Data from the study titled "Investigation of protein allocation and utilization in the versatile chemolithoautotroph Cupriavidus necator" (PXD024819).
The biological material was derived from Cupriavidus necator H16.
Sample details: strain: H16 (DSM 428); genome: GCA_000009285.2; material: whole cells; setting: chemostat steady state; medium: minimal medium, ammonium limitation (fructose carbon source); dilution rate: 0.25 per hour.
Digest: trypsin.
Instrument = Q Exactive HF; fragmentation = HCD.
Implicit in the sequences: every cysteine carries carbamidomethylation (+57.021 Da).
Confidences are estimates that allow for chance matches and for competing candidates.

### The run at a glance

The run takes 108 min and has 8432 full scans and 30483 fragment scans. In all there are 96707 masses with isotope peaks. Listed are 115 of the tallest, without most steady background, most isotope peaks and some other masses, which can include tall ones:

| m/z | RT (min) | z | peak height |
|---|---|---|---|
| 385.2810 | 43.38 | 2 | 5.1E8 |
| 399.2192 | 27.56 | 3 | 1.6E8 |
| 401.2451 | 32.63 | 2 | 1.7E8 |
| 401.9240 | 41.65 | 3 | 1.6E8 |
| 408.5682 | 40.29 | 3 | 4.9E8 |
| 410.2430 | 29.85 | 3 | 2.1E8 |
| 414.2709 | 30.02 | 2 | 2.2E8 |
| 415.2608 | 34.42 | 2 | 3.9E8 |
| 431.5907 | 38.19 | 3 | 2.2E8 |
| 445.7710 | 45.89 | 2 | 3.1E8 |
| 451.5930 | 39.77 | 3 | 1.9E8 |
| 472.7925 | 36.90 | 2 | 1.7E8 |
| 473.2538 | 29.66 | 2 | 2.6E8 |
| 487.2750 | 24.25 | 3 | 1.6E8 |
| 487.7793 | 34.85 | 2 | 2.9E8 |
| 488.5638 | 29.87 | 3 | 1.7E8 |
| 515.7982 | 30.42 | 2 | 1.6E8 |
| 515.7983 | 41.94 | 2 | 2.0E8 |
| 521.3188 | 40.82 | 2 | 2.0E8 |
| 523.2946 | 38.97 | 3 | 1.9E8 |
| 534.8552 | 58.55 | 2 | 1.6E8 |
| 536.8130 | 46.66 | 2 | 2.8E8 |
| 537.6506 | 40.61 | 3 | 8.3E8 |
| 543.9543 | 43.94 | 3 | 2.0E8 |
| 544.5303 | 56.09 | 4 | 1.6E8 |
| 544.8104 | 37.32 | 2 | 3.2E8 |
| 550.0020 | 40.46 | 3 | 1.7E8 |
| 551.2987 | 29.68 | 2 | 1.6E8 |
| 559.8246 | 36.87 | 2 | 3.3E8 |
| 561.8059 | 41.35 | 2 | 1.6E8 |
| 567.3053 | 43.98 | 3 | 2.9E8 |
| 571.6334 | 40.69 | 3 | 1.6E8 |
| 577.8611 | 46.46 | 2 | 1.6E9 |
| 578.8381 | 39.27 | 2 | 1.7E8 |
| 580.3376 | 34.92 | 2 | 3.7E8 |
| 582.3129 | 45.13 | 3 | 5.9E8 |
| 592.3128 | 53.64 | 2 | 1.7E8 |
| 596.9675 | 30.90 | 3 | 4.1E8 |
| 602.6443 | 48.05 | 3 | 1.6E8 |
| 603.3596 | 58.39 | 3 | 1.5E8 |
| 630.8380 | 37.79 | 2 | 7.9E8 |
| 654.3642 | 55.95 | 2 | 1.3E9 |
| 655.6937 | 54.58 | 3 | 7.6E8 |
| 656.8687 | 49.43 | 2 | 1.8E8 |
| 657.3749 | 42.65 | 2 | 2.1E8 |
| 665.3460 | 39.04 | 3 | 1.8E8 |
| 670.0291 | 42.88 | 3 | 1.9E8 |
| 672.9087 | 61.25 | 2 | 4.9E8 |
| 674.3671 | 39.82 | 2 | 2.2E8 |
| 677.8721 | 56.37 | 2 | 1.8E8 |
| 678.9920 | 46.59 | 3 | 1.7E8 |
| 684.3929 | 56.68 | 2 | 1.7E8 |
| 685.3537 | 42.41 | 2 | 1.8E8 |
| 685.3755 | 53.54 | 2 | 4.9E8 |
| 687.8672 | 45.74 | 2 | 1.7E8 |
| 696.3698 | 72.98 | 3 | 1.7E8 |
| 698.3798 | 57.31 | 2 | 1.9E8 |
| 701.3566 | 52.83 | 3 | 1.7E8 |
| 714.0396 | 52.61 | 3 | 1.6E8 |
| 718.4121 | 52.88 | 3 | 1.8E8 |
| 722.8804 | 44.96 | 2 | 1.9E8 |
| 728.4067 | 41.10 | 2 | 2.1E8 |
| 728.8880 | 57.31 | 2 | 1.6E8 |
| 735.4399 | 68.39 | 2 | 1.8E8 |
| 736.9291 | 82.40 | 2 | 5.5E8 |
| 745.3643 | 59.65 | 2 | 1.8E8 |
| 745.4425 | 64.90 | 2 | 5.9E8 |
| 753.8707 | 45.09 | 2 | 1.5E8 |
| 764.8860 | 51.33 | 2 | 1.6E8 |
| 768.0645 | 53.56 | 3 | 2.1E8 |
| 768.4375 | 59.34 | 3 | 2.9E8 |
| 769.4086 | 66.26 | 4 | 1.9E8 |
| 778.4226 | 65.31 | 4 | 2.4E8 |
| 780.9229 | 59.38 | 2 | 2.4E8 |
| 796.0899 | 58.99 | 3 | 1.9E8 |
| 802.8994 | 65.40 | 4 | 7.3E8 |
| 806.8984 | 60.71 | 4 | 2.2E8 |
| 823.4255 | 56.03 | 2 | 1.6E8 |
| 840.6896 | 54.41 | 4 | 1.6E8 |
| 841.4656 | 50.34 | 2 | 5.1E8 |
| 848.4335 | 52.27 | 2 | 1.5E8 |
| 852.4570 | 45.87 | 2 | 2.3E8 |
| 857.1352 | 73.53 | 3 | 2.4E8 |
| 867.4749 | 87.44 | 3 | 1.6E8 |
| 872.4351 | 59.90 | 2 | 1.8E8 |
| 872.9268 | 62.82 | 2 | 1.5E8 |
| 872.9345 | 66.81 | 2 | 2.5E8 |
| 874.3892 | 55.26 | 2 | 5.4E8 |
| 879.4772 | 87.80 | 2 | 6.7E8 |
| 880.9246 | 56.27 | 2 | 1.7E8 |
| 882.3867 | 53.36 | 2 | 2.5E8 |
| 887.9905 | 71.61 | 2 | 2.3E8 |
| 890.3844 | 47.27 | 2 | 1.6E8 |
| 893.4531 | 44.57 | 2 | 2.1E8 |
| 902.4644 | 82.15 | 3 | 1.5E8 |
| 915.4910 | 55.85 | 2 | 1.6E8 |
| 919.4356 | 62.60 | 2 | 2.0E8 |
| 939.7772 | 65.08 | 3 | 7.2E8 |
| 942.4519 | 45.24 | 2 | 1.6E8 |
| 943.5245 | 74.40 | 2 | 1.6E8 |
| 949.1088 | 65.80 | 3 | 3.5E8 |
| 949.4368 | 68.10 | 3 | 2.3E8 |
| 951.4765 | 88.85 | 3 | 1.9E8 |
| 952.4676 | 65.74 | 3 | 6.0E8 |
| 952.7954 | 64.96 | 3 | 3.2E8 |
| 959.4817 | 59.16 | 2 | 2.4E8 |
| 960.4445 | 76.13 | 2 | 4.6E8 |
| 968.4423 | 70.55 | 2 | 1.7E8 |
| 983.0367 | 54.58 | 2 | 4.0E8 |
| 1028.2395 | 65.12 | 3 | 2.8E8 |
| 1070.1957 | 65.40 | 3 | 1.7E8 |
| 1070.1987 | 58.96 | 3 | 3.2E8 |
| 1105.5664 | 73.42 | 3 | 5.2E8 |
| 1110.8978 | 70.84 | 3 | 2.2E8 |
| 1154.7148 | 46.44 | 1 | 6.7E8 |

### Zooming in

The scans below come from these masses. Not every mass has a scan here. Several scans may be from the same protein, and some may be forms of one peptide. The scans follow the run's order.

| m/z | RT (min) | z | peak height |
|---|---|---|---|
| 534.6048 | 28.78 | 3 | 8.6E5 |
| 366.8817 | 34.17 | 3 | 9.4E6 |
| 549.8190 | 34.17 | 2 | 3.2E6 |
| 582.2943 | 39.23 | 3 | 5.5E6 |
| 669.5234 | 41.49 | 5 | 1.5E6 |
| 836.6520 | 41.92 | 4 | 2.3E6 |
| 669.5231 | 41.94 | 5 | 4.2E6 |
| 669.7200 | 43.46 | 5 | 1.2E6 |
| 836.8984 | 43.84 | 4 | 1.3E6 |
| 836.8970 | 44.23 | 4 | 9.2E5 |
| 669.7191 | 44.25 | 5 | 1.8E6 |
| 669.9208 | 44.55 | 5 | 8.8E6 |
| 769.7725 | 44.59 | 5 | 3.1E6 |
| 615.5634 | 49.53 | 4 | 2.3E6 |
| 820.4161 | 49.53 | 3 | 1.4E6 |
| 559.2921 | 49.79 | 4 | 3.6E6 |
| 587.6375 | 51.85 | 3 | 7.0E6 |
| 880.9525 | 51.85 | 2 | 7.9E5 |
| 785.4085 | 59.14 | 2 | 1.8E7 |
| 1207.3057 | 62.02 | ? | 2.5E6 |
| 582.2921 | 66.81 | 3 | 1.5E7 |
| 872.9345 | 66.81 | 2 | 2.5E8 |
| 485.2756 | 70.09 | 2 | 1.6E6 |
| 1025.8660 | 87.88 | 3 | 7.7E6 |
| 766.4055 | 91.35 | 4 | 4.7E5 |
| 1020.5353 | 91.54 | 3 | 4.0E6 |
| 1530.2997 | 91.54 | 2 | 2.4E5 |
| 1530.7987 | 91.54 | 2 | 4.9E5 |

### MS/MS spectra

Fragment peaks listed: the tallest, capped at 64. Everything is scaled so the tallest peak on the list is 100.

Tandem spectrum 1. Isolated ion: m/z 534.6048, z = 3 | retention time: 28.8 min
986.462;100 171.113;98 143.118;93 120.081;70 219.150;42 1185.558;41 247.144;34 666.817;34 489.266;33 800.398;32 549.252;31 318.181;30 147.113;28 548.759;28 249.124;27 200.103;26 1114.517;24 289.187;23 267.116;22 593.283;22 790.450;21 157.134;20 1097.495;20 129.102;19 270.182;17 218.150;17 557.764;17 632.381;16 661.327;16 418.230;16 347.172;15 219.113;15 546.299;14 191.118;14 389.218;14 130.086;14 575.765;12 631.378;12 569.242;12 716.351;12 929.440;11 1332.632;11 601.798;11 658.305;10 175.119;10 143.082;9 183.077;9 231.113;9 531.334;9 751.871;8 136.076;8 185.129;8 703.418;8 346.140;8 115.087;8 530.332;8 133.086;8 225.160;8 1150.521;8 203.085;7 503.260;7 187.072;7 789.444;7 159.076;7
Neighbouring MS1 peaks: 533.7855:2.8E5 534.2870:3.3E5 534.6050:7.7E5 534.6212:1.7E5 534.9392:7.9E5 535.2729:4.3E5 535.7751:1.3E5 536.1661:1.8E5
Sequence: GLIGFQGEFM[Dioxidation]TLTR (0.40); or something unlisted (0.60)
From: Large ribosomal subunit assembly factor BipA (typA, Q0K9D1), if the peptide is right
Assigned peaks: {"y1": 175.119, "y6": 800.398, "y7": 929.440, "y8": 986.462, "y9": 1114.517, "y9(2+)": 557.764, "y12(2+)": 716.351, "b2": 171.113, "y9-17": 1097.495, "y9-18(2+)": 548.759, "y9-17(2+)": 549.252, "a2": 143.118, "internal GE-28": 159.076, "internal GE": 187.072, "internal IGF": 318.181, "imm. F": 120.081}

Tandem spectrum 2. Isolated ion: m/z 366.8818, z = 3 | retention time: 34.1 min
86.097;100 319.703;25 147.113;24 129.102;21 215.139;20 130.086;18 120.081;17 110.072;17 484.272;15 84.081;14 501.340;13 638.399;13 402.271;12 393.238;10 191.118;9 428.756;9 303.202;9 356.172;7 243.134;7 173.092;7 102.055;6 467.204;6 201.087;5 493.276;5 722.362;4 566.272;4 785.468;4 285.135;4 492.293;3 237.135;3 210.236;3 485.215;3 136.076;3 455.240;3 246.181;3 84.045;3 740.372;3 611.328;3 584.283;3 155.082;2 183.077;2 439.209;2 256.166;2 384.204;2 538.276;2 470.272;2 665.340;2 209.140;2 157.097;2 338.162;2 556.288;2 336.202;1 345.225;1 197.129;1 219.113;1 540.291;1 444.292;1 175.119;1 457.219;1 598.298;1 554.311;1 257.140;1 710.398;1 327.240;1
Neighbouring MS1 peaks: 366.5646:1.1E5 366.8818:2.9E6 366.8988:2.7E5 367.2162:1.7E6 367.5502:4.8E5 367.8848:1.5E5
Sequence: LEAFHVVGVK (0.99)
From: Alkyl hydroperoxide reductase C (H16_A1460, Q0KBM6)
Assigned peaks: {"y1": 147.113, "y2": 246.181, "y3": 303.202, "y4": 402.271, "y5": 501.340, "y6": 638.399, "y6(2+)": 319.703, "y7": 785.468, "y7(2+)": 393.238, "y8(2+)": 428.756, "y9(2+)": 493.276, "b2": 243.134, "b5": 598.298, "y1-18": 129.102, "y1-17": 130.086, "y9-18(2+)": 484.272, "a2": 215.139, "internal VG": 157.097, "internal EA-28": 173.092, "internal EA-18": 183.077, "internal AF-28": 191.118, "internal EA": 201.087, "internal HV-28": 209.140, "internal AF": 219.113, "internal HV": 237.135, "internal VVG": 256.166, "internal FH-28": 257.140, "internal FH": 285.135, "internal HVV": 336.202, "internal AFH": 356.172, "internal FHV": 384.204, "internal AFHV": 455.240, "internal EAFH": 485.215, "imm. E-18": 84.045, "imm. K-17": 84.081, "imm. L/I": 86.097, "imm. E": 102.055, "imm. H": 110.072, "imm. F": 120.081}

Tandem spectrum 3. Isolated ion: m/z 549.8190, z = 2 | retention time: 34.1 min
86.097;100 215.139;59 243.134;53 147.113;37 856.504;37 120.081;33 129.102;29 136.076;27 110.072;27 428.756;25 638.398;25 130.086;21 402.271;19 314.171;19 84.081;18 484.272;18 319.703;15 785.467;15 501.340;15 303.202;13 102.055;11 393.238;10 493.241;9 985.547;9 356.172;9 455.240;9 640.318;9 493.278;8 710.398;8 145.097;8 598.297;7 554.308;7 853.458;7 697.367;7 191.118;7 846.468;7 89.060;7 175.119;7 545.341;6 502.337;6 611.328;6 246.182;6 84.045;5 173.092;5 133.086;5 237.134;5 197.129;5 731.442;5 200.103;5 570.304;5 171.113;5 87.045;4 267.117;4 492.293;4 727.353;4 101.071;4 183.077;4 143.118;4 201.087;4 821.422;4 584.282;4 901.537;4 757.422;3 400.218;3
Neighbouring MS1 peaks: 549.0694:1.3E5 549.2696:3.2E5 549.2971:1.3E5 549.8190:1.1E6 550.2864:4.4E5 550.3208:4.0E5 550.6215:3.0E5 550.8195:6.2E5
The same neutral mass as scan 2, at another charge and at about the same time. The peaks in common include scan 2's y4, y5, y6, y6(2+), y7, y7(2+), y8(2+) and y9(2+).
Sequence: LEAFHVVGVK (0.99)
From: Alkyl hydroperoxide reductase C (H16_A1460, Q0KBM6)
Assigned peaks: {"y1": 147.113, "y2": 246.182, "y3": 303.202, "y4": 402.271, "y5": 501.340, "y6": 638.398, "y6(2+)": 319.703, "y7": 785.467, "y7(2+)": 393.238, "y8": 856.504, "y8(2+)": 428.756, "y9": 985.547, "y9(2+)": 493.278, "b2": 243.134, "b3": 314.171, "b5": 598.297, "b6": 697.367, "b8": 853.458, "y1-18": 129.102, "y1-17": 130.086, "y9-18(2+)": 484.272, "a2": 215.139, "a5": 570.304, "internal EA-28": 173.092, "internal EA-18": 183.077, "internal EA": 201.087, "internal HV": 237.134, "internal AFH": 356.172, "internal AFHV": 455.240, "imm. E-18": 84.045, "imm. K-17": 84.081, "imm. L/I": 86.097, "imm. E": 102.055, "imm. H": 110.072, "imm. F": 120.081}

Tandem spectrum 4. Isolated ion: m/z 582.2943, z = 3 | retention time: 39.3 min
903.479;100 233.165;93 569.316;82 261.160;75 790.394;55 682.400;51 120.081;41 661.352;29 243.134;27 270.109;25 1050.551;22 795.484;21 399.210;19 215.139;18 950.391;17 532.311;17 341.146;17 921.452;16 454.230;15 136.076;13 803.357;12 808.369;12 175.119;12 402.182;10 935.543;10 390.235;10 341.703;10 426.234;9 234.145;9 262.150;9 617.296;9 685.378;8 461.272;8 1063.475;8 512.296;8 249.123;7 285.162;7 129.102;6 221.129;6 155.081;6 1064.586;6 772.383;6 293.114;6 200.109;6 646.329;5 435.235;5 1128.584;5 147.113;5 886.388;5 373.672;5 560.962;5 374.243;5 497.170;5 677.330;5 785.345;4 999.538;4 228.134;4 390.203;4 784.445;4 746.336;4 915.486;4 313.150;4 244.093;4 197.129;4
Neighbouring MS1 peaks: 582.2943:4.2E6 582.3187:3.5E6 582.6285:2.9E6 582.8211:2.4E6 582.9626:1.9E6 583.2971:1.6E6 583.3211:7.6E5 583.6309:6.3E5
Sequence: PGDALYEGM[Oxidation]IIGIHSR (0.99)
From: Large ribosomal subunit assembly factor BipA (typA, Q0K9D1)
Assigned peaks: {"y1": 175.119, "y2": 262.150, "y3": 399.210, "y3(2+)": 200.109, "y4": 512.296, "y5": 569.316, "y5(2+)": 285.162, "y6": 682.400, "y6(2+)": 341.703, "y7": 795.484, "y9": 999.538, "y10": 1128.584, "y11(2+)": 646.329, "b2": 155.081, "b3": 270.109, "b4": 341.146, "b5": 454.230, "b6": 617.296, "b7": 746.336, "b8": 803.357, "b9": 950.391, "b10": 1063.475, "y9-64": 935.543, "y10-64": 1064.586, "b8-18": 785.345, "a4": 313.150, "a5": 426.234, "parent-64(3+)": 560.962, "internal GDA": 244.093, "internal YEGM[Oxidation]": 497.170, "imm. Y": 136.076}

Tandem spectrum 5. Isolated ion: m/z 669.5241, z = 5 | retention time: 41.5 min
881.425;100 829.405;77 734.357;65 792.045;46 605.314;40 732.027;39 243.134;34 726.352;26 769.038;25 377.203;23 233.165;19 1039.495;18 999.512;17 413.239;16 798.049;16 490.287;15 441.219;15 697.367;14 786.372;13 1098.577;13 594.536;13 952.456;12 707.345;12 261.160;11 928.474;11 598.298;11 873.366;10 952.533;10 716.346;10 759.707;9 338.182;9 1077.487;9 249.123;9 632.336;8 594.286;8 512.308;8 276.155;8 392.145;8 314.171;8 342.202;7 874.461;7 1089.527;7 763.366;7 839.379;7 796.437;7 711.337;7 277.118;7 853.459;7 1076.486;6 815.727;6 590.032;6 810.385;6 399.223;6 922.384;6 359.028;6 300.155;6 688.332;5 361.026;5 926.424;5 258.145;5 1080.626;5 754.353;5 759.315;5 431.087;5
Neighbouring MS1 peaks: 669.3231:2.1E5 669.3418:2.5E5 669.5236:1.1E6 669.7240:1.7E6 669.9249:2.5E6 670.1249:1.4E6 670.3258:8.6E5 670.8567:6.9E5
Compared with scan 3, the neutral mass is about 2244.96 Da heavier. Recurring here: that scan's b2, b3, b5, b6 and b8.
Sequence: LEAFHVVGVKPGFNNHEEN[Deamidated]GQSAFEDITEK (0.50); or LEAFHVVGVKPGFN[Deamidated]NHEENGQSAFEDITEK (0.20); or LEAFHVVGVKPGFNN[Deamidated]HEENGQSAFEDITEK (0.15); or something unlisted (0.15)
The doubt is over which residue is modified.
From: Alkyl hydroperoxide reductase C (H16_A1460, Q0KBM6)
Assigned peaks for the first candidate: {"y2": 276.155, "y3": 377.203, "y4": 490.287, "y5": 605.314, "y6": 734.357, "y7": 881.425, "y7(2+)": 441.219, "y8": 952.456, "y9": 1039.495, "b2": 243.134, "b3": 314.171, "b5": 598.298, "b6": 697.367, "b7": 796.437, "b8": 853.459, "b9": 952.533, "b10": 1080.626, "b19(3+)": 707.345, "b20(3+)": 726.352, "b21(3+)": 769.038, "b22(3+)": 798.049, "y2-18": 258.145, "y6-18": 716.346, "internal FE-28": 249.123, "internal FE": 277.118, "internal FED": 392.145}

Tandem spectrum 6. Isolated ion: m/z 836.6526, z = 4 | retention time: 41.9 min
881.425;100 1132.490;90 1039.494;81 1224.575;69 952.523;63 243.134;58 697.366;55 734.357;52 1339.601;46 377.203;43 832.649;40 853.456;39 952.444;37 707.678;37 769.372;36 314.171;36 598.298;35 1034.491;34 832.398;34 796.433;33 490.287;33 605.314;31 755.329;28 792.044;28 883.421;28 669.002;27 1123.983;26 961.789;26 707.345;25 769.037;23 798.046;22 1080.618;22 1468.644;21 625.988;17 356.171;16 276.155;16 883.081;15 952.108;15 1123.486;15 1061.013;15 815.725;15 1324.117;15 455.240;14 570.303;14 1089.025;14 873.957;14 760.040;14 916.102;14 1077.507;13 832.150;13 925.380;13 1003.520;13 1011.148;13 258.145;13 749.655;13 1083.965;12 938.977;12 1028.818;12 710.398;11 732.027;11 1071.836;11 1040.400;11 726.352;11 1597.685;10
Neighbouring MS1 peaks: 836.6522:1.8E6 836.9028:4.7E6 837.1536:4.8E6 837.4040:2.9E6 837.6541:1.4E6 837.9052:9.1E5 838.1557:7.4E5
Against scan 3, the neutral mass is about 2244.96 Da heavier. Recurring here: scan 3's b2, b3, b5, b6 and b8.
Sequence: LEAFHVVGVKPGFNNHEEN[Deamidated]GQSAFEDITEK (0.99)
From: Alkyl hydroperoxide reductase C (H16_A1460, Q0KBM6)
Assigned peaks: {"y2": 276.155, "y3": 377.203, "y4": 490.287, "y5": 605.314, "y6": 734.357, "y7": 881.425, "y9": 1039.494, "y11": 1224.575, "y12": 1339.601, "y13": 1468.644, "y14": 1597.685, "y19(2+)": 1083.965, "y20(2+)": 1132.490, "y20(3+)": 755.329, "y24(2+)": 1324.117, "y24(3+)": 883.081, "y25(3+)": 916.102, "y26(3+)": 961.789, "y28(3+)": 1034.491, "y29(3+)": 1077.507, "b2": 243.134, "b3": 314.171, "b5": 598.298, "b6": 697.366, "b7": 796.433, "b8": 853.456, "b9": 952.523, "b10": 1080.618, "b16(2+)": 873.957, "b17(3+)": 625.988, "b18(3+)": 669.002, "b19(3+)": 707.345, "b20(2+)": 1089.025, "b20(3+)": 726.352, "b21(3+)": 769.037, "b22(3+)": 798.046, "b26(3+)": 952.108, "y2-18": 258.145, "y20-18(2+)": 1123.486, "y20-17(2+)": 1123.983, "a5": 570.303, "parent-18(4+)": 832.150, "parent-17(4+)": 832.398, "internal AFH": 356.171, "internal AFHV": 455.240, "b19(3+) iso1": 707.678, "b21(3+) iso1": 769.372, "parent-17(4+) iso1": 832.649, "y24(3+) iso1": 883.421, "b26(3+) iso1": 952.444}

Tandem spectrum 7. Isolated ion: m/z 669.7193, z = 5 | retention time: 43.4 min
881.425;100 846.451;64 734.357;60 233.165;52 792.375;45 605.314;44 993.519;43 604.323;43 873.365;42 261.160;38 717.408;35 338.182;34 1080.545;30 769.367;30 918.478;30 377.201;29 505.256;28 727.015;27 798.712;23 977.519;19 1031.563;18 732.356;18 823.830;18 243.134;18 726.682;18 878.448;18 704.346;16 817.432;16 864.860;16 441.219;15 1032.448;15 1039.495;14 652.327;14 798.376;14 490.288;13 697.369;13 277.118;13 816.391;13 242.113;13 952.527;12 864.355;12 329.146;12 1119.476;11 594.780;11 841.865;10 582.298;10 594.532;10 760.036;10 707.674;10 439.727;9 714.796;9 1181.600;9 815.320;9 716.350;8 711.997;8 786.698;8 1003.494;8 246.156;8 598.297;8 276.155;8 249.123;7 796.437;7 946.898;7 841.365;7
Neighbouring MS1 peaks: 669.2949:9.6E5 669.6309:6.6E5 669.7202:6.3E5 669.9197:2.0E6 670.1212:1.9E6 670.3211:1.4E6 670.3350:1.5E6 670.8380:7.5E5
Sequence: LEAFHVVGVKPGFN[Deamidated]NHEEN[Deamidated]GQSAFEDITEK (0.45); or LEAFHVVGVKPGFNN[Deamidated]HEEN[Deamidated]GQSAFEDITEK (0.40)
The doubt is over which residue is modified.
From: Alkyl hydroperoxide reductase C (H16_A1460, Q0KBM6)
Assigned peaks for the first candidate: {"y2": 276.155, "y3": 377.201, "y4": 490.288, "y5": 605.314, "y6": 734.357, "y7": 881.425, "y7(2+)": 441.219, "y9": 1039.495, "b2": 243.134, "b5": 598.297, "b6": 697.369, "b7": 796.437, "b9": 952.527, "b18(2+)": 1003.494, "b19(3+)": 707.674, "b20(3+)": 726.682, "b21(3+)": 769.367, "b22(3+)": 798.376, "y6-18": 716.350, "b20(3+) iso1": 727.015, "b22(3+) iso1": 798.712}

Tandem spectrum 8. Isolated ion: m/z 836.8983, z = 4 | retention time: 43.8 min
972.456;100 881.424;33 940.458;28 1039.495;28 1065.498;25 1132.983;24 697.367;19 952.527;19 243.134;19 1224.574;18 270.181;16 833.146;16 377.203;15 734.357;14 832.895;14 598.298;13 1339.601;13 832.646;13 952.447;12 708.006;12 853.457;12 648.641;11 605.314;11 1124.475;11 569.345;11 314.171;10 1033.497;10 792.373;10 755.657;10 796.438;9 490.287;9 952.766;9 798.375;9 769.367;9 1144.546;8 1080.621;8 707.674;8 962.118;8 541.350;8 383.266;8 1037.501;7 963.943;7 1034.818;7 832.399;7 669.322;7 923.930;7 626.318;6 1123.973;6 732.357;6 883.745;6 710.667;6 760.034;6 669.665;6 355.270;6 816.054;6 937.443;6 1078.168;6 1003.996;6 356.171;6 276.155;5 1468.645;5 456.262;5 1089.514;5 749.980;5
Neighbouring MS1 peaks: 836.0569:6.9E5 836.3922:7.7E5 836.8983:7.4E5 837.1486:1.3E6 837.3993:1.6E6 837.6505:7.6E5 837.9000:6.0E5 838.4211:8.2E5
Sequence: LEAFHVVGVKPGFNN[Deamidated]HEEN[Deamidated]GQSAFEDITEK (0.50); or LEAFHVVGVKPGFN[Deamidated]NHEEN[Deamidated]GQSAFEDITEK (0.45)
The doubt is over which residue is modified.
From: Alkyl hydroperoxide reductase C (H16_A1460, Q0KBM6)
Assigned peaks for the first candidate: {"y2": 276.155, "y3": 377.203, "y4": 490.287, "y5": 605.314, "y6": 734.357, "y7": 881.424, "y9": 1039.495, "y11": 1224.574, "y12": 1339.601, "y13": 1468.645, "y20(2+)": 1132.983, "y20(3+)": 755.657, "y26(3+)": 962.118, "y28(3+)": 1034.818, "b2": 243.134, "b3": 314.171, "b5": 598.298, "b6": 697.367, "b7": 796.438, "b8": 853.457, "b9": 952.527, "b10": 1080.621, "b17(3+)": 626.318, "b19(3+)": 707.674, "b20(2+)": 1089.514, "b21(3+)": 769.367, "b22(3+)": 798.375, "y20-18(2+)": 1123.973, "y20-17(2+)": 1124.475, "b21-18(2+)": 1144.546, "parent-18(4+)": 832.399, "parent-17(4+)": 832.646, "internal AFH": 356.171, "b19(3+) iso1": 708.006, "parent-17(4+) iso1": 832.895, "parent-17(4+) iso2": 833.146}

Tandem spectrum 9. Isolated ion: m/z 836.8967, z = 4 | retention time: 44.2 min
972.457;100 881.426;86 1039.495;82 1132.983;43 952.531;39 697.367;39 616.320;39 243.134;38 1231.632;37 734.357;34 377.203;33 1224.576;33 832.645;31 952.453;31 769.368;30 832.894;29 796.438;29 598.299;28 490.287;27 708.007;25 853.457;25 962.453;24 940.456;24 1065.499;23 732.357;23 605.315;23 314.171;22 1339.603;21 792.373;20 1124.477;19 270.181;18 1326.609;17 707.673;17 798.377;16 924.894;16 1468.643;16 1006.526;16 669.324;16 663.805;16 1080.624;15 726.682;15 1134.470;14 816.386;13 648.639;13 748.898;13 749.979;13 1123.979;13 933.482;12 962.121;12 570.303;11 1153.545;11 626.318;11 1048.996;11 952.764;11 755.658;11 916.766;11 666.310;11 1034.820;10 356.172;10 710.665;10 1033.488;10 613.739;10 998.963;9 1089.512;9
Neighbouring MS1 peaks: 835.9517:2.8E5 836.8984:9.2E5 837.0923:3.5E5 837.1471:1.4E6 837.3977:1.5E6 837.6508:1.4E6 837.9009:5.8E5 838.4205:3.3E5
Against scan 6, this peptide measures about 0.98 Da heavier. Recurring here: scan 6's y4, y5, y6, y7, y9, y11, y12 and y13. Moved by the same mass, divided by the ion's charge: that scan's b17(3+) to 626.318, b19(3+) to 707.673, b20(2+) to 1089.512, b20(3+) to 726.682, b21(3+) to 769.368.
Sequence: LEAFHVVGVKPGFN[Deamidated]NHEEN[Deamidated]GQSAFEDITEK (0.90)
From: Alkyl hydroperoxide reductase C (H16_A1460, Q0KBM6)
Assigned peaks: {"y3": 377.203, "y4": 490.287, "y5": 605.315, "y6": 734.357, "y7": 881.426, "y9": 1039.495, "y11": 1224.576, "y12": 1339.603, "y13": 1468.643, "y16(2+)": 924.894, "y20(2+)": 1132.983, "y20(3+)": 755.658, "y26(3+)": 962.121, "y28(3+)": 1034.820, "b2": 243.134, "b3": 314.171, "b5": 598.299, "b6": 697.367, "b7": 796.438, "b8": 853.457, "b9": 952.531, "b10": 1080.624, "b14(2+)": 748.898, "b17(3+)": 626.318, "b19(3+)": 707.673, "b20(2+)": 1089.512, "b20(3+)": 726.682, "b21(2+)": 1153.545, "b21(3+)": 769.368, "b22(3+)": 798.377, "y20-18(2+)": 1123.979, "y20-17(2+)": 1124.477, "a5": 570.303, "parent-17(4+)": 832.645, "internal AFH": 356.172, "b19(3+) iso1": 708.007, "parent-17(4+) iso1": 832.894, "y26(3+) iso1": 962.453}

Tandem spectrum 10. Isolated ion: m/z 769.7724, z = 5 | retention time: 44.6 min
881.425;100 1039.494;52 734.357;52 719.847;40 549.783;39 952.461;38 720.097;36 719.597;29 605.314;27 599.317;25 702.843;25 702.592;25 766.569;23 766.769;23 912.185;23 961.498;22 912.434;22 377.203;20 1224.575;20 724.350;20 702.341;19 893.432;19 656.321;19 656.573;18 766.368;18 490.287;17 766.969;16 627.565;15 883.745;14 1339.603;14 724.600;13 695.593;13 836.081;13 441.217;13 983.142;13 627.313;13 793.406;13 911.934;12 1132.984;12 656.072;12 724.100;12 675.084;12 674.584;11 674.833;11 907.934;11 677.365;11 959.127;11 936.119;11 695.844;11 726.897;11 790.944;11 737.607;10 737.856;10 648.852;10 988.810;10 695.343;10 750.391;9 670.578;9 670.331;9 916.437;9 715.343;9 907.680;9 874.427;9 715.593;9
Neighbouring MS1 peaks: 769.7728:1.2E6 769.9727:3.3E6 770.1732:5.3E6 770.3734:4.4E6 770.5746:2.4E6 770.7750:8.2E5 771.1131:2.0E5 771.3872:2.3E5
Sequence: TVGDKLEAFHVVGVKPGFNN[Deamidated]HEEN[Deamidated]GQSAFEDITEK (0.45); or TVGDKLEAFHVVGVKPGFN[Deamidated]NHEEN[Deamidated]GQSAFEDITEK (0.45)
The doubt is over which residue is modified.
From: Alkyl hydroperoxide reductase C (H16_A1460, Q0KBM6)
Assigned peaks for the first candidate: {"y3": 377.203, "y4": 490.287, "y5": 605.314, "y6": 734.357, "y7": 881.425, "y7(2+)": 441.217, "y8": 952.461, "y9": 1039.494, "y11": 1224.575, "y12": 1339.603, "y20(2+)": 1132.984, "y25(3+)": 916.437, "b9": 961.498, "b10(2+)": 549.783, "b11(2+)": 599.317, "b12(2+)": 648.852, "b13(2+)": 677.365, "b14(2+)": 726.897, "b15(2+)": 790.944, "b23(3+)": 836.081, "b24(3+)": 874.427, "b25(3+)": 893.432, "b26(3+)": 936.119, "b28(3+)": 988.810, "parent-17(5+)": 766.368, "parent-17(5+) iso1": 766.569, "parent-17(5+) iso2": 766.769, "parent-17(5+) iso3": 766.969}

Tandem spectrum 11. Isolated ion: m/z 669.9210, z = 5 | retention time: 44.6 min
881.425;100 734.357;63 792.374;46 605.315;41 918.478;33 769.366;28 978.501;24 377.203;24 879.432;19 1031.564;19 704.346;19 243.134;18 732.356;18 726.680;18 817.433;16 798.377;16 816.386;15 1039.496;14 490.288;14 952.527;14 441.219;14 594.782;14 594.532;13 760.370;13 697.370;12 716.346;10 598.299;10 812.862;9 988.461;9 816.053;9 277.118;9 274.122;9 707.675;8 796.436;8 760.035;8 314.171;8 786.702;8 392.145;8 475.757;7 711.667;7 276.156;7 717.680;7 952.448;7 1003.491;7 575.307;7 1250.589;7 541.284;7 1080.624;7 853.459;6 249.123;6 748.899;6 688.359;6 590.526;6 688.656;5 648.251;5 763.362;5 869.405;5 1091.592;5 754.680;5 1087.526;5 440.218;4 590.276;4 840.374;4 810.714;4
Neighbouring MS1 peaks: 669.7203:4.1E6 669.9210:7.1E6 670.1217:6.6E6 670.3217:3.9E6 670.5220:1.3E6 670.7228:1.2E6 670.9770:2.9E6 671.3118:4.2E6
Sequence: LEAFHVVGVKPGFN[Deamidated]NHEENGQSAFEDITEK as its M+2 isotope (0.70); or LEAFHVVGVKPGFNN[Deamidated]HEENGQSAFEDITEK as its M+2 isotope (0.10); or LEAFHVVGVKPGFNNHEEN[Deamidated]GQSAFEDITEK as its M+2 isotope (0.10)
From: Alkyl hydroperoxide reductase C (H16_A1460, Q0KBM6)
Assigned peaks for the first candidate: {"y2": 276.156, "y3": 377.203, "y4": 490.288, "y5": 605.315, "y6": 734.357, "y7": 881.425, "y7(2+)": 441.219, "y9": 1039.496, "b2": 243.134, "b3": 314.171, "b5": 598.299, "b6": 697.370, "b7": 796.436, "b8": 853.459, "b9": 952.527, "b10": 1080.624, "b14(2+)": 748.899, "b18(2+)": 1003.491, "y6-18": 716.346, "internal FE-28": 249.123, "internal FE": 277.118, "internal FED": 392.145}

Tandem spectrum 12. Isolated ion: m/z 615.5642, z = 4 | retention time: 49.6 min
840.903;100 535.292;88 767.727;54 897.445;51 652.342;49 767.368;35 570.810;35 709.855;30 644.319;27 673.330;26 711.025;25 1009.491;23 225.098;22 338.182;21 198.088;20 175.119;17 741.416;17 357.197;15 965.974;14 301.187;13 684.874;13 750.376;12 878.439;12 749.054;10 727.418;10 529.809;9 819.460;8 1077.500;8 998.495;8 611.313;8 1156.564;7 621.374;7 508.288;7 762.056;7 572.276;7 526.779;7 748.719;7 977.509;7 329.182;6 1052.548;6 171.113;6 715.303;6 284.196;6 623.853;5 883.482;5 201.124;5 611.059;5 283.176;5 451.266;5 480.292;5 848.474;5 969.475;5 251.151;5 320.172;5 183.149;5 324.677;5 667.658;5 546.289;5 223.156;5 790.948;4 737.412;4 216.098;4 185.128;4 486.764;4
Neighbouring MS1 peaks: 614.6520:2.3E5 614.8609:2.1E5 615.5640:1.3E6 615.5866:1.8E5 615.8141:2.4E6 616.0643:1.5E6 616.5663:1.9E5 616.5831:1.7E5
Sequence: GTGLISHIFDDYAPVREGGLGER (0.99)
From: Large ribosomal subunit assembly factor BipA (typA, Q0K9D1)
Assigned peaks: {"y1": 175.119, "y9(2+)": 486.764, "y10(2+)": 535.292, "y10(3+)": 357.197, "y11(2+)": 570.810, "y12(2+)": 652.342, "y13(2+)": 709.855, "y14(2+)": 767.368, "y15(2+)": 840.903, "y16(2+)": 897.445, "y17(2+)": 965.974, "y17(3+)": 644.319, "y18(2+)": 1009.491, "y18(3+)": 673.330, "y19(3+)": 711.025, "y20(3+)": 748.719, "y21(3+)": 767.727, "b3": 216.098, "b4": 329.182, "b11": 1156.564, "y10-17": 1052.548, "y10-17(2+)": 526.779, "b3-18": 198.088, "b7-18(2+)": 324.677, "a4": 301.187, "parent-18(4+)": 611.059, "parent-17(4+)": 611.313, "internal GL": 171.113, "internal IS": 201.124, "internal HI-28": 223.156, "internal SH": 225.098, "internal HI": 251.151, "internal GLI": 284.196, "internal ISH-18": 320.172, "internal ISH": 338.182, "internal LISH": 451.266, "y20(3+) iso1": 749.054}

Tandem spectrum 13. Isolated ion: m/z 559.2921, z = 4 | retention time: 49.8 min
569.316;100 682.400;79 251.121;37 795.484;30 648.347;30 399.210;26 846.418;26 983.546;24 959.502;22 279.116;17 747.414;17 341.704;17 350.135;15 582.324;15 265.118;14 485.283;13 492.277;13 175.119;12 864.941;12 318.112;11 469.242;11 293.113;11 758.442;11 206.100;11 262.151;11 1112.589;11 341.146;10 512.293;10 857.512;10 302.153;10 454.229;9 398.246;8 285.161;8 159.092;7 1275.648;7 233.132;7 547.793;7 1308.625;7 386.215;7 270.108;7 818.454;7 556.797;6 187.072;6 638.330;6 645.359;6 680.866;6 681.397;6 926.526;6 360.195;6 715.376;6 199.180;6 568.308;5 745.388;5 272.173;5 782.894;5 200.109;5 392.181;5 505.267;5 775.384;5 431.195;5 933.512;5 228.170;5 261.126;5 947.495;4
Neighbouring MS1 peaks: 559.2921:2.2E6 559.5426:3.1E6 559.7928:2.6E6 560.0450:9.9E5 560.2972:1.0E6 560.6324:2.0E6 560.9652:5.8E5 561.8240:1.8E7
Compared with scan 4, this peptide measures about 489.28 Da heavier. The peaks in common include that scan's y3, y3(2+), y4, y5, y5(2+), y6, y6(2+) and y7.
Sequence: MFVKPGDALYEGMIIGIHSR (0.99)
From: Large ribosomal subunit assembly factor BipA (typA, Q0K9D1)
Assigned peaks: {"y1": 175.119, "y2": 262.151, "y3": 399.210, "y3(2+)": 200.109, "y4": 512.293, "y5": 569.316, "y5(2+)": 285.161, "y6": 682.400, "y6(2+)": 341.704, "y7": 795.484, "y7(2+)": 398.246, "y8": 926.526, "y9": 983.546, "y9(2+)": 492.277, "y10": 1112.589, "y10(2+)": 556.797, "y11": 1275.648, "y11(2+)": 638.330, "y16(2+)": 864.941, "b2": 279.116, "b7": 775.384, "b8": 846.418, "b9": 959.502, "b12": 1308.625, "y10-18(2+)": 547.793, "a2": 251.121, "parent(3+)": 745.388, "internal DA": 187.072, "internal VK": 228.170, "internal YE-28": 265.118, "internal PGD": 270.108, "internal YE": 293.113, "internal GMI": 302.153, "internal EGM": 318.112, "internal PGDA": 341.146, "internal YEG": 350.135, "internal EGMI": 431.195, "internal PGDAL": 454.229}

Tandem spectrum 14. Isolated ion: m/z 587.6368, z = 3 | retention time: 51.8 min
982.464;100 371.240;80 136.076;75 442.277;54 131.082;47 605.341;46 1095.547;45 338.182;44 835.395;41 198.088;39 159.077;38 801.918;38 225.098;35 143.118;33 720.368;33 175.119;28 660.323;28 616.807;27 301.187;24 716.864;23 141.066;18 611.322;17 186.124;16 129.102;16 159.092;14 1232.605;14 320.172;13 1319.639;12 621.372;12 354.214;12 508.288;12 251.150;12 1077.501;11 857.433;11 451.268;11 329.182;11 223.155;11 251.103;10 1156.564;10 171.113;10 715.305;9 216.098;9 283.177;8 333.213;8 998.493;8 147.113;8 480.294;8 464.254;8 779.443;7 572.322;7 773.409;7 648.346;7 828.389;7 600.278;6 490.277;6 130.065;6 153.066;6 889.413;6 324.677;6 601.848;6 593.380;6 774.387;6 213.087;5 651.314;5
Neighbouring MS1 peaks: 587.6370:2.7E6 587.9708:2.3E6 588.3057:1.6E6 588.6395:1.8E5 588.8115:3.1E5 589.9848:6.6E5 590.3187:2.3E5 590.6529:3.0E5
Against scan 12, the neutral mass is about 698.34 Da lighter. Shared peaks include scan 12's b3, b4, b11 and y1. Shifted by that mass, divided by the ion's charge: that scan's y10(2+) to 186.124 (y3(2+) here), y17(2+) to 616.807 (y10(2+) here).
Sequence: GTGLISHIFDDYAPVR (0.99)
From: Large ribosomal subunit assembly factor BipA (typA, Q0K9D1)
Assigned peaks: {"y1": 175.119, "y3": 371.240, "y3(2+)": 186.124, "y4": 442.277, "y5": 605.341, "y6": 720.368, "y7": 835.395, "y8": 982.464, "y9": 1095.547, "y10": 1232.605, "y10(2+)": 616.807, "y12(2+)": 716.864, "y13(2+)": 773.409, "y14(2+)": 801.918, "b2": 159.077, "b3": 216.098, "b4": 329.182, "b8": 779.443, "b11": 1156.564, "b12": 1319.639, "b12(2+)": 660.323, "y3-17": 354.214, "b2-18": 141.066, "b3-18": 198.088, "b7-18": 648.346, "b7-18(2+)": 324.677, "b12-18(2+)": 651.314, "a2": 131.082, "a4": 301.187, "internal GL-28": 143.118, "internal GL": 171.113, "internal HI-28": 223.155, "internal SH": 225.098, "internal HI": 251.150, "internal ISH-18": 320.172, "internal ISH": 338.182, "internal LISH": 451.268, "imm. Y": 136.076}

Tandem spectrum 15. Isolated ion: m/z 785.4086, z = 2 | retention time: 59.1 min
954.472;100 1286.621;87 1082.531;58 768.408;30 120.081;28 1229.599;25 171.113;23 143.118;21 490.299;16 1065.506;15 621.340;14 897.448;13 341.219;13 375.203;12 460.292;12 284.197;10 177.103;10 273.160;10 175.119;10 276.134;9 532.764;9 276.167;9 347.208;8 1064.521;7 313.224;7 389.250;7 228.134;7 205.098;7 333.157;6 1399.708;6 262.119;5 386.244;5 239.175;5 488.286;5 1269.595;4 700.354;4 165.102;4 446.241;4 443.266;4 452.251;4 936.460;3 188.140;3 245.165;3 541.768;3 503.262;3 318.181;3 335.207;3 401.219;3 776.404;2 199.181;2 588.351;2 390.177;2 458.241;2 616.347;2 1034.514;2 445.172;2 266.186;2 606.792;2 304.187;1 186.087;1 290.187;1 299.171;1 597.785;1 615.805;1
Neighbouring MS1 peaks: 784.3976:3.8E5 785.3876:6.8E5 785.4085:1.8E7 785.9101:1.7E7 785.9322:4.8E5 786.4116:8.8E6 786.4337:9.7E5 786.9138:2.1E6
Sequence: GLIGFQGEFMTLTR (0.99)
From: Large ribosomal subunit assembly factor BipA (typA, Q0K9D1)
Assigned peaks: {"y1": 175.119, "y2": 276.167, "y3": 389.250, "y4": 490.299, "y5": 621.340, "y6": 768.408, "y7": 897.448, "y8": 954.472, "y9": 1082.531, "y9(2+)": 541.768, "y10": 1229.599, "y11": 1286.621, "y12": 1399.708, "y12(2+)": 700.354, "b2": 171.113, "b3": 284.197, "b4": 341.219, "b5": 488.286, "b6": 616.347, "y8-18": 936.460, "y9-18": 1064.521, "y9-17": 1065.506, "y9-18(2+)": 532.764, "y10-17(2+)": 606.792, "y11-17": 1269.595, "b3-18": 266.186, "a2": 143.118, "a4": 313.224, "a5": 460.292, "a6": 588.351, "parent-18(2+)": 776.404, "internal GF-28": 177.103, "internal QG": 186.087, "internal GF": 205.098, "internal FQ": 276.134, "internal IGF": 318.181, "internal GFQ": 333.157, "internal GFQG": 390.177, "internal IGFQ": 446.241, "imm. F": 120.081}

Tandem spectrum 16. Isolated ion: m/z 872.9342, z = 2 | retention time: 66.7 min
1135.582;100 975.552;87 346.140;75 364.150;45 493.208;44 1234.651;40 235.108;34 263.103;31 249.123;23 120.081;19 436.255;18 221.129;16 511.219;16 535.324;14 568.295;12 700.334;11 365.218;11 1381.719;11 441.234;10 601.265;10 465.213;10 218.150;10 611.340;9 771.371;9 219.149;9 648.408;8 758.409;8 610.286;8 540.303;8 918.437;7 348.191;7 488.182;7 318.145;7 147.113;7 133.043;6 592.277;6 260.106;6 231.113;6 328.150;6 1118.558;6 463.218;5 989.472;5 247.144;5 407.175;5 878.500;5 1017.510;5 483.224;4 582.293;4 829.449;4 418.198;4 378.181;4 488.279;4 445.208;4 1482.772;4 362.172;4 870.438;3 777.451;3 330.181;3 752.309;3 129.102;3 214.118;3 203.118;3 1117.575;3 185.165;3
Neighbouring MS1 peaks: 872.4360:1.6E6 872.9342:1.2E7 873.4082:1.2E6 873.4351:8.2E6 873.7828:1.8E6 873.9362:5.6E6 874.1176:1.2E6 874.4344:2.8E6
Sequence: DFTFVCPTEIVAFAK (0.99)
From: Alkyl hydroperoxide reductase C (H16_A1460, Q0KBM6)
Assigned peaks: {"y1": 147.113, "y2": 218.150, "y3": 365.218, "y4": 436.255, "y5": 535.324, "y6": 648.408, "y7": 777.451, "y8": 878.500, "y9": 975.552, "y9(2+)": 488.279, "y10": 1135.582, "y10(2+)": 568.295, "y11": 1234.651, "y12": 1381.719, "y13": 1482.772, "b2": 263.103, "b3": 364.150, "b4": 511.219, "b5": 610.286, "y1-18": 129.102, "y3-17": 348.191, "y10-18": 1117.575, "y10-17": 1118.558, "b3-18": 346.140, "b4-18": 493.208, "b5-18": 592.277, "b6-18": 752.309, "a2": 235.108, "a4": 483.224, "a5": 582.293, "internal FV-28": 219.149, "internal FT-28": 221.129, "internal FT-18": 231.113, "internal FV": 247.144, "internal FT": 249.123, "internal VC": 260.106, "internal PTE": 328.150, "internal FVC": 407.175, "internal PTEI": 441.234, "internal CPTE": 488.182, "internal PTEIV": 540.303, "internal PTEIVA": 611.340, "imm. F": 120.081, "imm. C(cam)": 133.043}

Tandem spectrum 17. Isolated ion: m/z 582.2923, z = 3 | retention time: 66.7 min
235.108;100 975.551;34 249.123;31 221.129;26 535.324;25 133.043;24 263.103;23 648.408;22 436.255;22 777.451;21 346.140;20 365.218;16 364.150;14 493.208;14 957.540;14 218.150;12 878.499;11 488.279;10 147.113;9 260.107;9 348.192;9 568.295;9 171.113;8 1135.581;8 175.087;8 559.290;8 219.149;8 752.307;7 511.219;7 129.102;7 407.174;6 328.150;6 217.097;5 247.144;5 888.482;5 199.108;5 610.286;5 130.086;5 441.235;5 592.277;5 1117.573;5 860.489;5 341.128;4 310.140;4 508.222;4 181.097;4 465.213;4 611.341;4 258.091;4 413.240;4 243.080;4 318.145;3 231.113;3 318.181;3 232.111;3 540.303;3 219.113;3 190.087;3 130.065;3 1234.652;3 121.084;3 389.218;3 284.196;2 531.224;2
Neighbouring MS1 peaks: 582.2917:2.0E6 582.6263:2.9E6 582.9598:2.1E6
Same neutral mass as scan 16, in a different charge state and at about the same time. Recurring here: that scan's y6, y7, y8, y9, y9(2+), y10, y10(2+) and y11.
Sequence: DFTFVCPTEIVAFAK (0.99)
From: Alkyl hydroperoxide reductase C (H16_A1460, Q0KBM6)
Assigned peaks: {"y1": 147.113, "y2": 218.150, "y3": 365.218, "y4": 436.255, "y5": 535.324, "y6": 648.408, "y7": 777.451, "y8": 878.499, "y9": 975.551, "y9(2+)": 488.279, "y10": 1135.581, "y10(2+)": 568.295, "y11": 1234.652, "b2": 263.103, "b3": 364.150, "b4": 511.219, "b5": 610.286, "y1-18": 129.102, "y1-17": 130.086, "y3-17": 348.192, "y8-18": 860.489, "y9-18": 957.540, "y10-18": 1117.573, "y10-18(2+)": 559.290, "b3-18": 346.140, "b4-18": 493.208, "b5-18": 592.277, "b6-18": 752.307, "a2": 235.108, "internal VA": 171.113, "internal PT-18": 181.097, "internal PT": 199.108, "internal AF": 219.113, "internal FV-28": 219.149, "internal FT-28": 221.129, "internal FT-18": 231.113, "internal VC-28": 232.111, "internal FV": 247.144, "internal FT": 249.123, "internal CP": 258.091, "internal VC": 260.107, "internal IVA": 284.196, "internal PTE-18": 310.140, "internal VAF": 318.181, "internal PTE": 328.150, "internal VAFA": 389.218, "internal FVC": 407.174, "internal EIVA": 413.240, "internal PTEI": 441.235, "internal TFVC": 508.222, "internal PTEIV": 540.303, "internal PTEIVA": 611.341, "imm. C(cam)": 133.043}

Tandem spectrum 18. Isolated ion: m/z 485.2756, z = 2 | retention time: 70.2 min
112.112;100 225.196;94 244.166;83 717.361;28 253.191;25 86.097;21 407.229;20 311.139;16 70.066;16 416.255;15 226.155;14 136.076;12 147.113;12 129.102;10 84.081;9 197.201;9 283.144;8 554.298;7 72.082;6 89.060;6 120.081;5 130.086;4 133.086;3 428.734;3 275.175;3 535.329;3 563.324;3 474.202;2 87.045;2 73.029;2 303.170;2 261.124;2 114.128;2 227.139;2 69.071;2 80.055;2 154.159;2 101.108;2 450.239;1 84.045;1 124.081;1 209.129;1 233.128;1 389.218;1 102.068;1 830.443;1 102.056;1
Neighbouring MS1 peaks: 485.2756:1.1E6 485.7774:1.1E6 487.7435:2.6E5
Sequence: [Delta:H(2)C(2)]-IIYFYPK (0.90)
From: Alkyl hydroperoxide reductase C (H16_A1460, Q0KBM6)
Assigned peaks: {"y1": 147.113, "y2": 244.166, "y3": 407.229, "y4": 554.298, "y5": 717.361, "y6": 830.443, "b2": 253.191, "b3": 416.255, "b4": 563.324, "y1-18": 129.102, "y1-17": 130.086, "y2-18": 226.155, "y2-17": 227.139, "y3-18": 389.218, "a1": 112.112, "a2": 225.196, "a4": 535.329, "internal YP-28": 233.128, "internal YP": 261.124, "internal YF-28": 283.144, "internal YF": 311.139, "internal YFY": 474.202, "imm. P": 70.066, "imm. K-17": 84.081, "imm. L/I": 86.097, "imm. K": 101.108, "imm. F": 120.081, "imm. Y": 136.076}

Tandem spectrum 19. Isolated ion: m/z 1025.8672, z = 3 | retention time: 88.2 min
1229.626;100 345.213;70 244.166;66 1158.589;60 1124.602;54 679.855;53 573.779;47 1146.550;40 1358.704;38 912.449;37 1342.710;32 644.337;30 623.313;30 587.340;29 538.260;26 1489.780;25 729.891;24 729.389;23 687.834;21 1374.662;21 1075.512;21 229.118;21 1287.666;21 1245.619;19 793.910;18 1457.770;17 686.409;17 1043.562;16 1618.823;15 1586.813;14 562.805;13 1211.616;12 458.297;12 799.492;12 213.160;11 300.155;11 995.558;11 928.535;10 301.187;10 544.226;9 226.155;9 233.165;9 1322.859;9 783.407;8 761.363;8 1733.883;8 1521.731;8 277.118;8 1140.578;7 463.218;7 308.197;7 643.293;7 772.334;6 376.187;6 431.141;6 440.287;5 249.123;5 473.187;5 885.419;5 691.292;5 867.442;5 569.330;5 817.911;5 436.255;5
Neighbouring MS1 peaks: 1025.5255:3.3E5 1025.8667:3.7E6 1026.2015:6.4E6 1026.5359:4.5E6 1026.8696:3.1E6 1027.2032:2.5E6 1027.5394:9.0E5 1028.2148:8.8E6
Sequence: LVPPIQM[Oxidation]SLEYAVEFIADDELVELTPK (0.99)
From: Large ribosomal subunit assembly factor BipA (typA, Q0K9D1)
Assigned peaks: {"y2": 244.166, "y3": 345.213, "y4": 458.297, "y5": 587.340, "y6": 686.409, "y7": 799.492, "y8": 928.535, "y9": 1043.562, "y10": 1158.589, "y11": 1229.626, "y12": 1342.710, "y13": 1489.780, "y14": 1618.823, "b2": 213.160, "b9": 995.558, "b10": 1124.602, "b11": 1287.666, "b12": 1358.704, "b13": 1457.770, "b14": 1586.813, "b15": 1733.883, "y2-18": 226.155, "y4-18": 440.287, "y5-18": 569.330, "y10-18": 1140.578, "y11-18": 1211.616, "internal VE": 229.118, "internal EF-28": 249.123, "internal EF": 277.118, "internal AVE": 300.155, "internal PPI": 308.197, "internal VEF": 376.187, "internal ADDE": 431.141, "internal PPIQ": 436.255, "internal EYAV": 463.218, "internal DDEL": 473.187}

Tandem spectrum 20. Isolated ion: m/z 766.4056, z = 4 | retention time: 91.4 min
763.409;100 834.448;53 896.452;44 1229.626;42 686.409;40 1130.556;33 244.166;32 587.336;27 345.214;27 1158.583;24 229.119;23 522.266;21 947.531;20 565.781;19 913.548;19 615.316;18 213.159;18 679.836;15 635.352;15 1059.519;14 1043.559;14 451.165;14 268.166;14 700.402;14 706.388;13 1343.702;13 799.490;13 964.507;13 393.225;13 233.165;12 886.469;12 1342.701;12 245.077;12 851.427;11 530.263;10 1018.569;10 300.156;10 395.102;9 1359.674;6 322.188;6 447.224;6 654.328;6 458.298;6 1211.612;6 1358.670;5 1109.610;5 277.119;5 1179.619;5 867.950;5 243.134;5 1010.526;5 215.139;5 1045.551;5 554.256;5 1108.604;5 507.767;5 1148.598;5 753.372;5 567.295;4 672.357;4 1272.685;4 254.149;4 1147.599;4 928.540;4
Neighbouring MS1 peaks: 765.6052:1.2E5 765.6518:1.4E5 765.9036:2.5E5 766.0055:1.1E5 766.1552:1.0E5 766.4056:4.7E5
Sequence: LVPPIQMSLEYAVEFIADDELVELTPK as its M+3 isotope (0.99)
From: Large ribosomal subunit assembly factor BipA (typA, Q0K9D1)
Assigned peaks: {"y2": 244.166, "y3": 345.214, "y4": 458.298, "y5": 587.336, "y6": 686.409, "y7": 799.490, "y8": 928.540, "y9": 1043.559, "y10": 1158.583, "y11": 1229.626, "y11(2+)": 615.316, "b2": 213.159, "b10": 1108.604, "b12": 1342.701, "y11-18": 1211.612, "internal AVE": 300.156, "internal AVEF": 447.224, "internal PPIQM": 567.295, "internal PPIQMS": 654.328, "b10 iso1": 1109.610, "b12 iso1": 1343.702}

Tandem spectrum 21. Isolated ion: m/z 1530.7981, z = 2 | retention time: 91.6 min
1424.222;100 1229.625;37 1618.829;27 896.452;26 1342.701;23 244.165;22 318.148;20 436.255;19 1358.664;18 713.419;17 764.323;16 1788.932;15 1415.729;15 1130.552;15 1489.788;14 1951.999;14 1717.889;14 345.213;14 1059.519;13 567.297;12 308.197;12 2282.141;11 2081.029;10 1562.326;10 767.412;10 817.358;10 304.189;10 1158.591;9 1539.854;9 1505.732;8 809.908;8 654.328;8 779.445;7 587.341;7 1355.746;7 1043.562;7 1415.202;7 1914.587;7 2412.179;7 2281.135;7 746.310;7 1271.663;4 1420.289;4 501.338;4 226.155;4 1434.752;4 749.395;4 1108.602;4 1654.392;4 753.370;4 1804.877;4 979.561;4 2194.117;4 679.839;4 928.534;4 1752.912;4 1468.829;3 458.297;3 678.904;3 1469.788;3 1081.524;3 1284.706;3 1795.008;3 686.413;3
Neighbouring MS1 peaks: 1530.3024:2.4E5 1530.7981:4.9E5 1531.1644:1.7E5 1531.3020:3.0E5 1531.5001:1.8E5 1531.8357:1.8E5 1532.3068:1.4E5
Sequence: LVPPIQMSLEYAVEFIADDELVELTPK as its M+1 isotope (0.99)
From: Large ribosomal subunit assembly factor BipA (typA, Q0K9D1)
Assigned peaks: {"y2": 244.165, "y3": 345.213, "y4": 458.297, "y5": 587.341, "y6": 686.413, "y8": 928.534, "y9": 1043.562, "y10": 1158.591, "y11": 1229.625, "y13": 1489.788, "y14": 1618.829, "y14(2+)": 809.908, "y16": 1788.932, "y17": 1951.999, "y18": 2081.029, "y19": 2194.117, "y20": 2281.135, "y21": 2412.179, "y25(2+)": 1424.222, "b7": 779.445, "b9": 979.561, "b10": 1108.602, "b11": 1271.663, "b12": 1342.701, "b15": 1717.889, "y2-18": 226.155, "y25-18(2+)": 1415.202, "y25-17(2+)": 1415.729, "internal PPI": 308.197, "internal PPIQ": 436.255, "internal PPIQM": 567.297, "internal PPIQMS": 654.328, "y20 iso1": 2282.141}

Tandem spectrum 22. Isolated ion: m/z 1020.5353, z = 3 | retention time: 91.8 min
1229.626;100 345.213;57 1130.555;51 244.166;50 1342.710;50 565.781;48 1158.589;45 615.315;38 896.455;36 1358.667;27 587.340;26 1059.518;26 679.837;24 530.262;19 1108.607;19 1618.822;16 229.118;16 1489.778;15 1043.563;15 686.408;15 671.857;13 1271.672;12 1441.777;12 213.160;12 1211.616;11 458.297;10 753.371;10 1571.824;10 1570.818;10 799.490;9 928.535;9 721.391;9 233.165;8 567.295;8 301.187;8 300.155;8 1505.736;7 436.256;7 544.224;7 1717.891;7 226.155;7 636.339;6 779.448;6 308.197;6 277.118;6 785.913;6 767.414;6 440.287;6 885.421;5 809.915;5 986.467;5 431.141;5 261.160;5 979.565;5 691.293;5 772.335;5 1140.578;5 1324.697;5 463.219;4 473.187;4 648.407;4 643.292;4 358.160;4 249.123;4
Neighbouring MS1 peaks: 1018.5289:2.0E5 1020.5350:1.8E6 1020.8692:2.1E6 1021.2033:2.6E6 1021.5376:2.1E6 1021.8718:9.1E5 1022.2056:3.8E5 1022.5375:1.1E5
Against scan 19, this peptide measures about 16.00 Da lighter. The peaks in common include that scan's y6, y7, y8, y9, y10, y11, y13 and y14. Shifted by that mass: that scan's b9 to 979.565, b10 to 1108.607, b11 to 1271.672, b12 to 1342.710, b13 to 1441.777.
Sequence: LVPPIQMSLEYAVEFIADDELVELTPK (0.99)
From: Large ribosomal subunit assembly factor BipA (typA, Q0K9D1)
Assigned peaks: {"y2": 244.166, "y3": 345.213, "y4": 458.297, "y5": 587.340, "y6": 686.408, "y7": 799.490, "y8": 928.535, "y9": 1043.563, "y10": 1158.589, "y11": 1229.626, "y11(2+)": 615.315, "y12(2+)": 671.857, "y13": 1489.778, "y14": 1618.822, "y14(2+)": 809.915, "b2": 213.160, "b6": 648.407, "b7": 779.448, "b9": 979.565, "b10": 1108.607, "b11": 1271.672, "b12": 1342.710, "b13": 1441.777, "b14": 1570.818, "b15": 1717.891, "y2-18": 226.155, "y4-18": 440.287, "y10-18": 1140.578, "y11-18": 1211.616, "b12-18": 1324.697, "internal VE": 229.118, "internal FI-28": 233.165, "internal EF-28": 249.123, "internal FI": 261.160, "internal EF": 277.118, "internal AVE": 300.155, "internal PPI": 308.197, "internal DEL": 358.160, "internal ADDE": 431.141, "internal PPIQ": 436.256, "internal EYAV": 463.219, "internal DDEL": 473.187, "internal PPIQM": 567.295, "b14 iso1": 1571.824}

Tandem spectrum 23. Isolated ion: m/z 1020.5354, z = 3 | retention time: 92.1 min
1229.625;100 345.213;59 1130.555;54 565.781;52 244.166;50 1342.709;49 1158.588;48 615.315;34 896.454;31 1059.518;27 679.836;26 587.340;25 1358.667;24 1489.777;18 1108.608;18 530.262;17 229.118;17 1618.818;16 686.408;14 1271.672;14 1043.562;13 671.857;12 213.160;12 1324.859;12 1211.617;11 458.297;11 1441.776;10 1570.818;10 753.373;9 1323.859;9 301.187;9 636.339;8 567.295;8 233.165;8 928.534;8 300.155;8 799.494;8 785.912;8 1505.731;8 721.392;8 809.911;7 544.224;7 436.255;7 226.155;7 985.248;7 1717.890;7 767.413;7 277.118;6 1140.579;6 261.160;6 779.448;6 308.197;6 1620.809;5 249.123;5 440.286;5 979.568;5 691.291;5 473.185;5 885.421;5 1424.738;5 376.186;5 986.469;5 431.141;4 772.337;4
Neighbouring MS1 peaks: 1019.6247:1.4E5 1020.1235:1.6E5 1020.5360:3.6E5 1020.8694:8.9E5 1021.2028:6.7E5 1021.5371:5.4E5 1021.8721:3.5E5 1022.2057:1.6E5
Same precursor as scan 22 and at about the same time. Shared peaks include that scan's y9, y10, y11, y11(2+), y12(2+), y13, y14 and y14(2+).
Sequence: LVPPIQMSLEYAVEFIADDELVELTPK (0.99)
From: Large ribosomal subunit assembly factor BipA (typA, Q0K9D1)
Assigned peaks: {"y2": 244.166, "y3": 345.213, "y4": 458.297, "y5": 587.340, "y6": 686.408, "y7": 799.494, "y8": 928.534, "y9": 1043.562, "y10": 1158.588, "y11": 1229.625, "y11(2+)": 615.315, "y12(2+)": 671.857, "y13": 1489.777, "y14": 1618.818, "y14(2+)": 809.911, "b2": 213.160, "b7": 779.448, "b9": 979.568, "b10": 1108.608, "b11": 1271.672, "b12": 1342.709, "b13": 1441.776, "b14": 1570.818, "b15": 1717.890, "y2-18": 226.155, "y4-18": 440.286, "y10-18": 1140.579, "y11-18": 1211.617, "b13-17": 1424.738, "internal VE": 229.118, "internal FI-28": 233.165, "internal EF-28": 249.123, "internal FI": 261.160, "internal EF": 277.118, "internal AVE": 300.155, "internal PPI": 308.197, "internal VEF": 376.186, "internal ADDE": 431.141, "internal PPIQ": 436.255, "internal DDEL": 473.185, "internal PPIQM": 567.295}

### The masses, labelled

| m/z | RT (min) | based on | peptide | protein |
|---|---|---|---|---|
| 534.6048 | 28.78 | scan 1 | GLIGFQGEFM[Dioxidation]TLTR (only a guess) | typA, if the peptide is right |
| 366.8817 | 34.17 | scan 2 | LEAFHVVGVK | Alkyl hydroperoxide reductase C (Q0KBM6) |
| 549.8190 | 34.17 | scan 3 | LEAFHVVGVK | Alkyl hydroperoxide reductase C (Q0KBM6) |
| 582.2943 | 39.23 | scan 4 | PGDALYEGM[Oxidation]IIGIHSR | typA |
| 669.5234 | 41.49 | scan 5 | LEAFHVVGVKPGFNNHEEN[Deamidated]GQSAFEDITEK (site uncertain) | Alkyl hydroperoxide reductase C (Q0KBM6) |
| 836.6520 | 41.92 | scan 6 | LEAFHVVGVKPGFNNHEEN[Deamidated]GQSAFEDITEK | Alkyl hydroperoxide reductase C (Q0KBM6) |
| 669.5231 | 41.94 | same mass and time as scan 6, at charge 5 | LEAFHVVGVKPGFNNHEEN[Deamidated]GQSAFEDITEK | Alkyl hydroperoxide reductase C (Q0KBM6) |
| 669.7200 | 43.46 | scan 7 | LEAFHVVGVKPGFN[Deamidated]NHEEN[Deamidated]GQSAFEDITEK (site uncertain) | Alkyl hydroperoxide reductase C (Q0KBM6) |
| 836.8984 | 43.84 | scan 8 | LEAFHVVGVKPGFNN[Deamidated]HEEN[Deamidated]GQSAFEDITEK (site uncertain) | Alkyl hydroperoxide reductase C (Q0KBM6) |
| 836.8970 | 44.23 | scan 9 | LEAFHVVGVKPGFN[Deamidated]NHEEN[Deamidated]GQSAFEDITEK | Alkyl hydroperoxide reductase C (Q0KBM6) |
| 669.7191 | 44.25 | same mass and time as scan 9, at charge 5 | LEAFHVVGVKPGFN[Deamidated]NHEEN[Deamidated]GQSAFEDITEK | Alkyl hydroperoxide reductase C (Q0KBM6) |
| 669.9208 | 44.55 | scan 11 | LEAFHVVGVKPGFN[Deamidated]NHEENGQSAFEDITEK as its M+2 isotope (uncertain) | Alkyl hydroperoxide reductase C (Q0KBM6) |
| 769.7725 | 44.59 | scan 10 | TVGDKLEAFHVVGVKPGFNN[Deamidated]HEEN[Deamidated]GQSAFEDITEK (site uncertain) | Alkyl hydroperoxide reductase C (Q0KBM6) |
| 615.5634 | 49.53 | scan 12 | GTGLISHIFDDYAPVREGGLGER | typA |
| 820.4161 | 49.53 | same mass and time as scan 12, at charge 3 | GTGLISHIFDDYAPVREGGLGER | typA |
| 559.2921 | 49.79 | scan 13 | MFVKPGDALYEGMIIGIHSR | typA |
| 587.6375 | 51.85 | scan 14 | GTGLISHIFDDYAPVR | typA |
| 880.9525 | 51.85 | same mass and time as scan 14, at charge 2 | GTGLISHIFDDYAPVR | typA |
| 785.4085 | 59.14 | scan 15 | GLIGFQGEFMTLTR | typA |
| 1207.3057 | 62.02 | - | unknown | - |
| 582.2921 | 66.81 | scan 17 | DFTFVCPTEIVAFAK | Alkyl hydroperoxide reductase C (Q0KBM6) |
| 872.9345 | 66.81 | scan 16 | DFTFVCPTEIVAFAK | Alkyl hydroperoxide reductase C (Q0KBM6) |
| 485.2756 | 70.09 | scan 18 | [Delta:H(2)C(2)]-IIYFYPK | Alkyl hydroperoxide reductase C (Q0KBM6) |
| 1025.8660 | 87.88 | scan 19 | LVPPIQM[Oxidation]SLEYAVEFIADDELVELTPK | typA |
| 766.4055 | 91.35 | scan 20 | LVPPIQMSLEYAVEFIADDELVELTPK as its M+3 isotope | typA |
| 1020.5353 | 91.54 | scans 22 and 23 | LVPPIQMSLEYAVEFIADDELVELTPK | typA |
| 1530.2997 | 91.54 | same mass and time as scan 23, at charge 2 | LVPPIQMSLEYAVEFIADDELVELTPK | typA |
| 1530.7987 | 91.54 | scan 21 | LVPPIQMSLEYAVEFIADDELVELTPK as its M+1 isotope | typA |

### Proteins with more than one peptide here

- Scans 2, 3, 5, 6, 7, 8, 9, 10, 11, 16, 17 and 18: 5 peptides of Alkyl hydroperoxide reductase C (H16_A1460, Q0KBM6). These scans cover residues 3-37 and 45-66 of its 182 residues.
- Scans 4, 12, 13, 14, 15, 19, 20, 21, 22 and 23: 6 peptides of Large ribosomal subunit assembly factor BipA (typA, Q0K9D1). These scans cover residues 448-484, 511-530 and 558-584 of its 606 residues. Scan 1 may belong here too.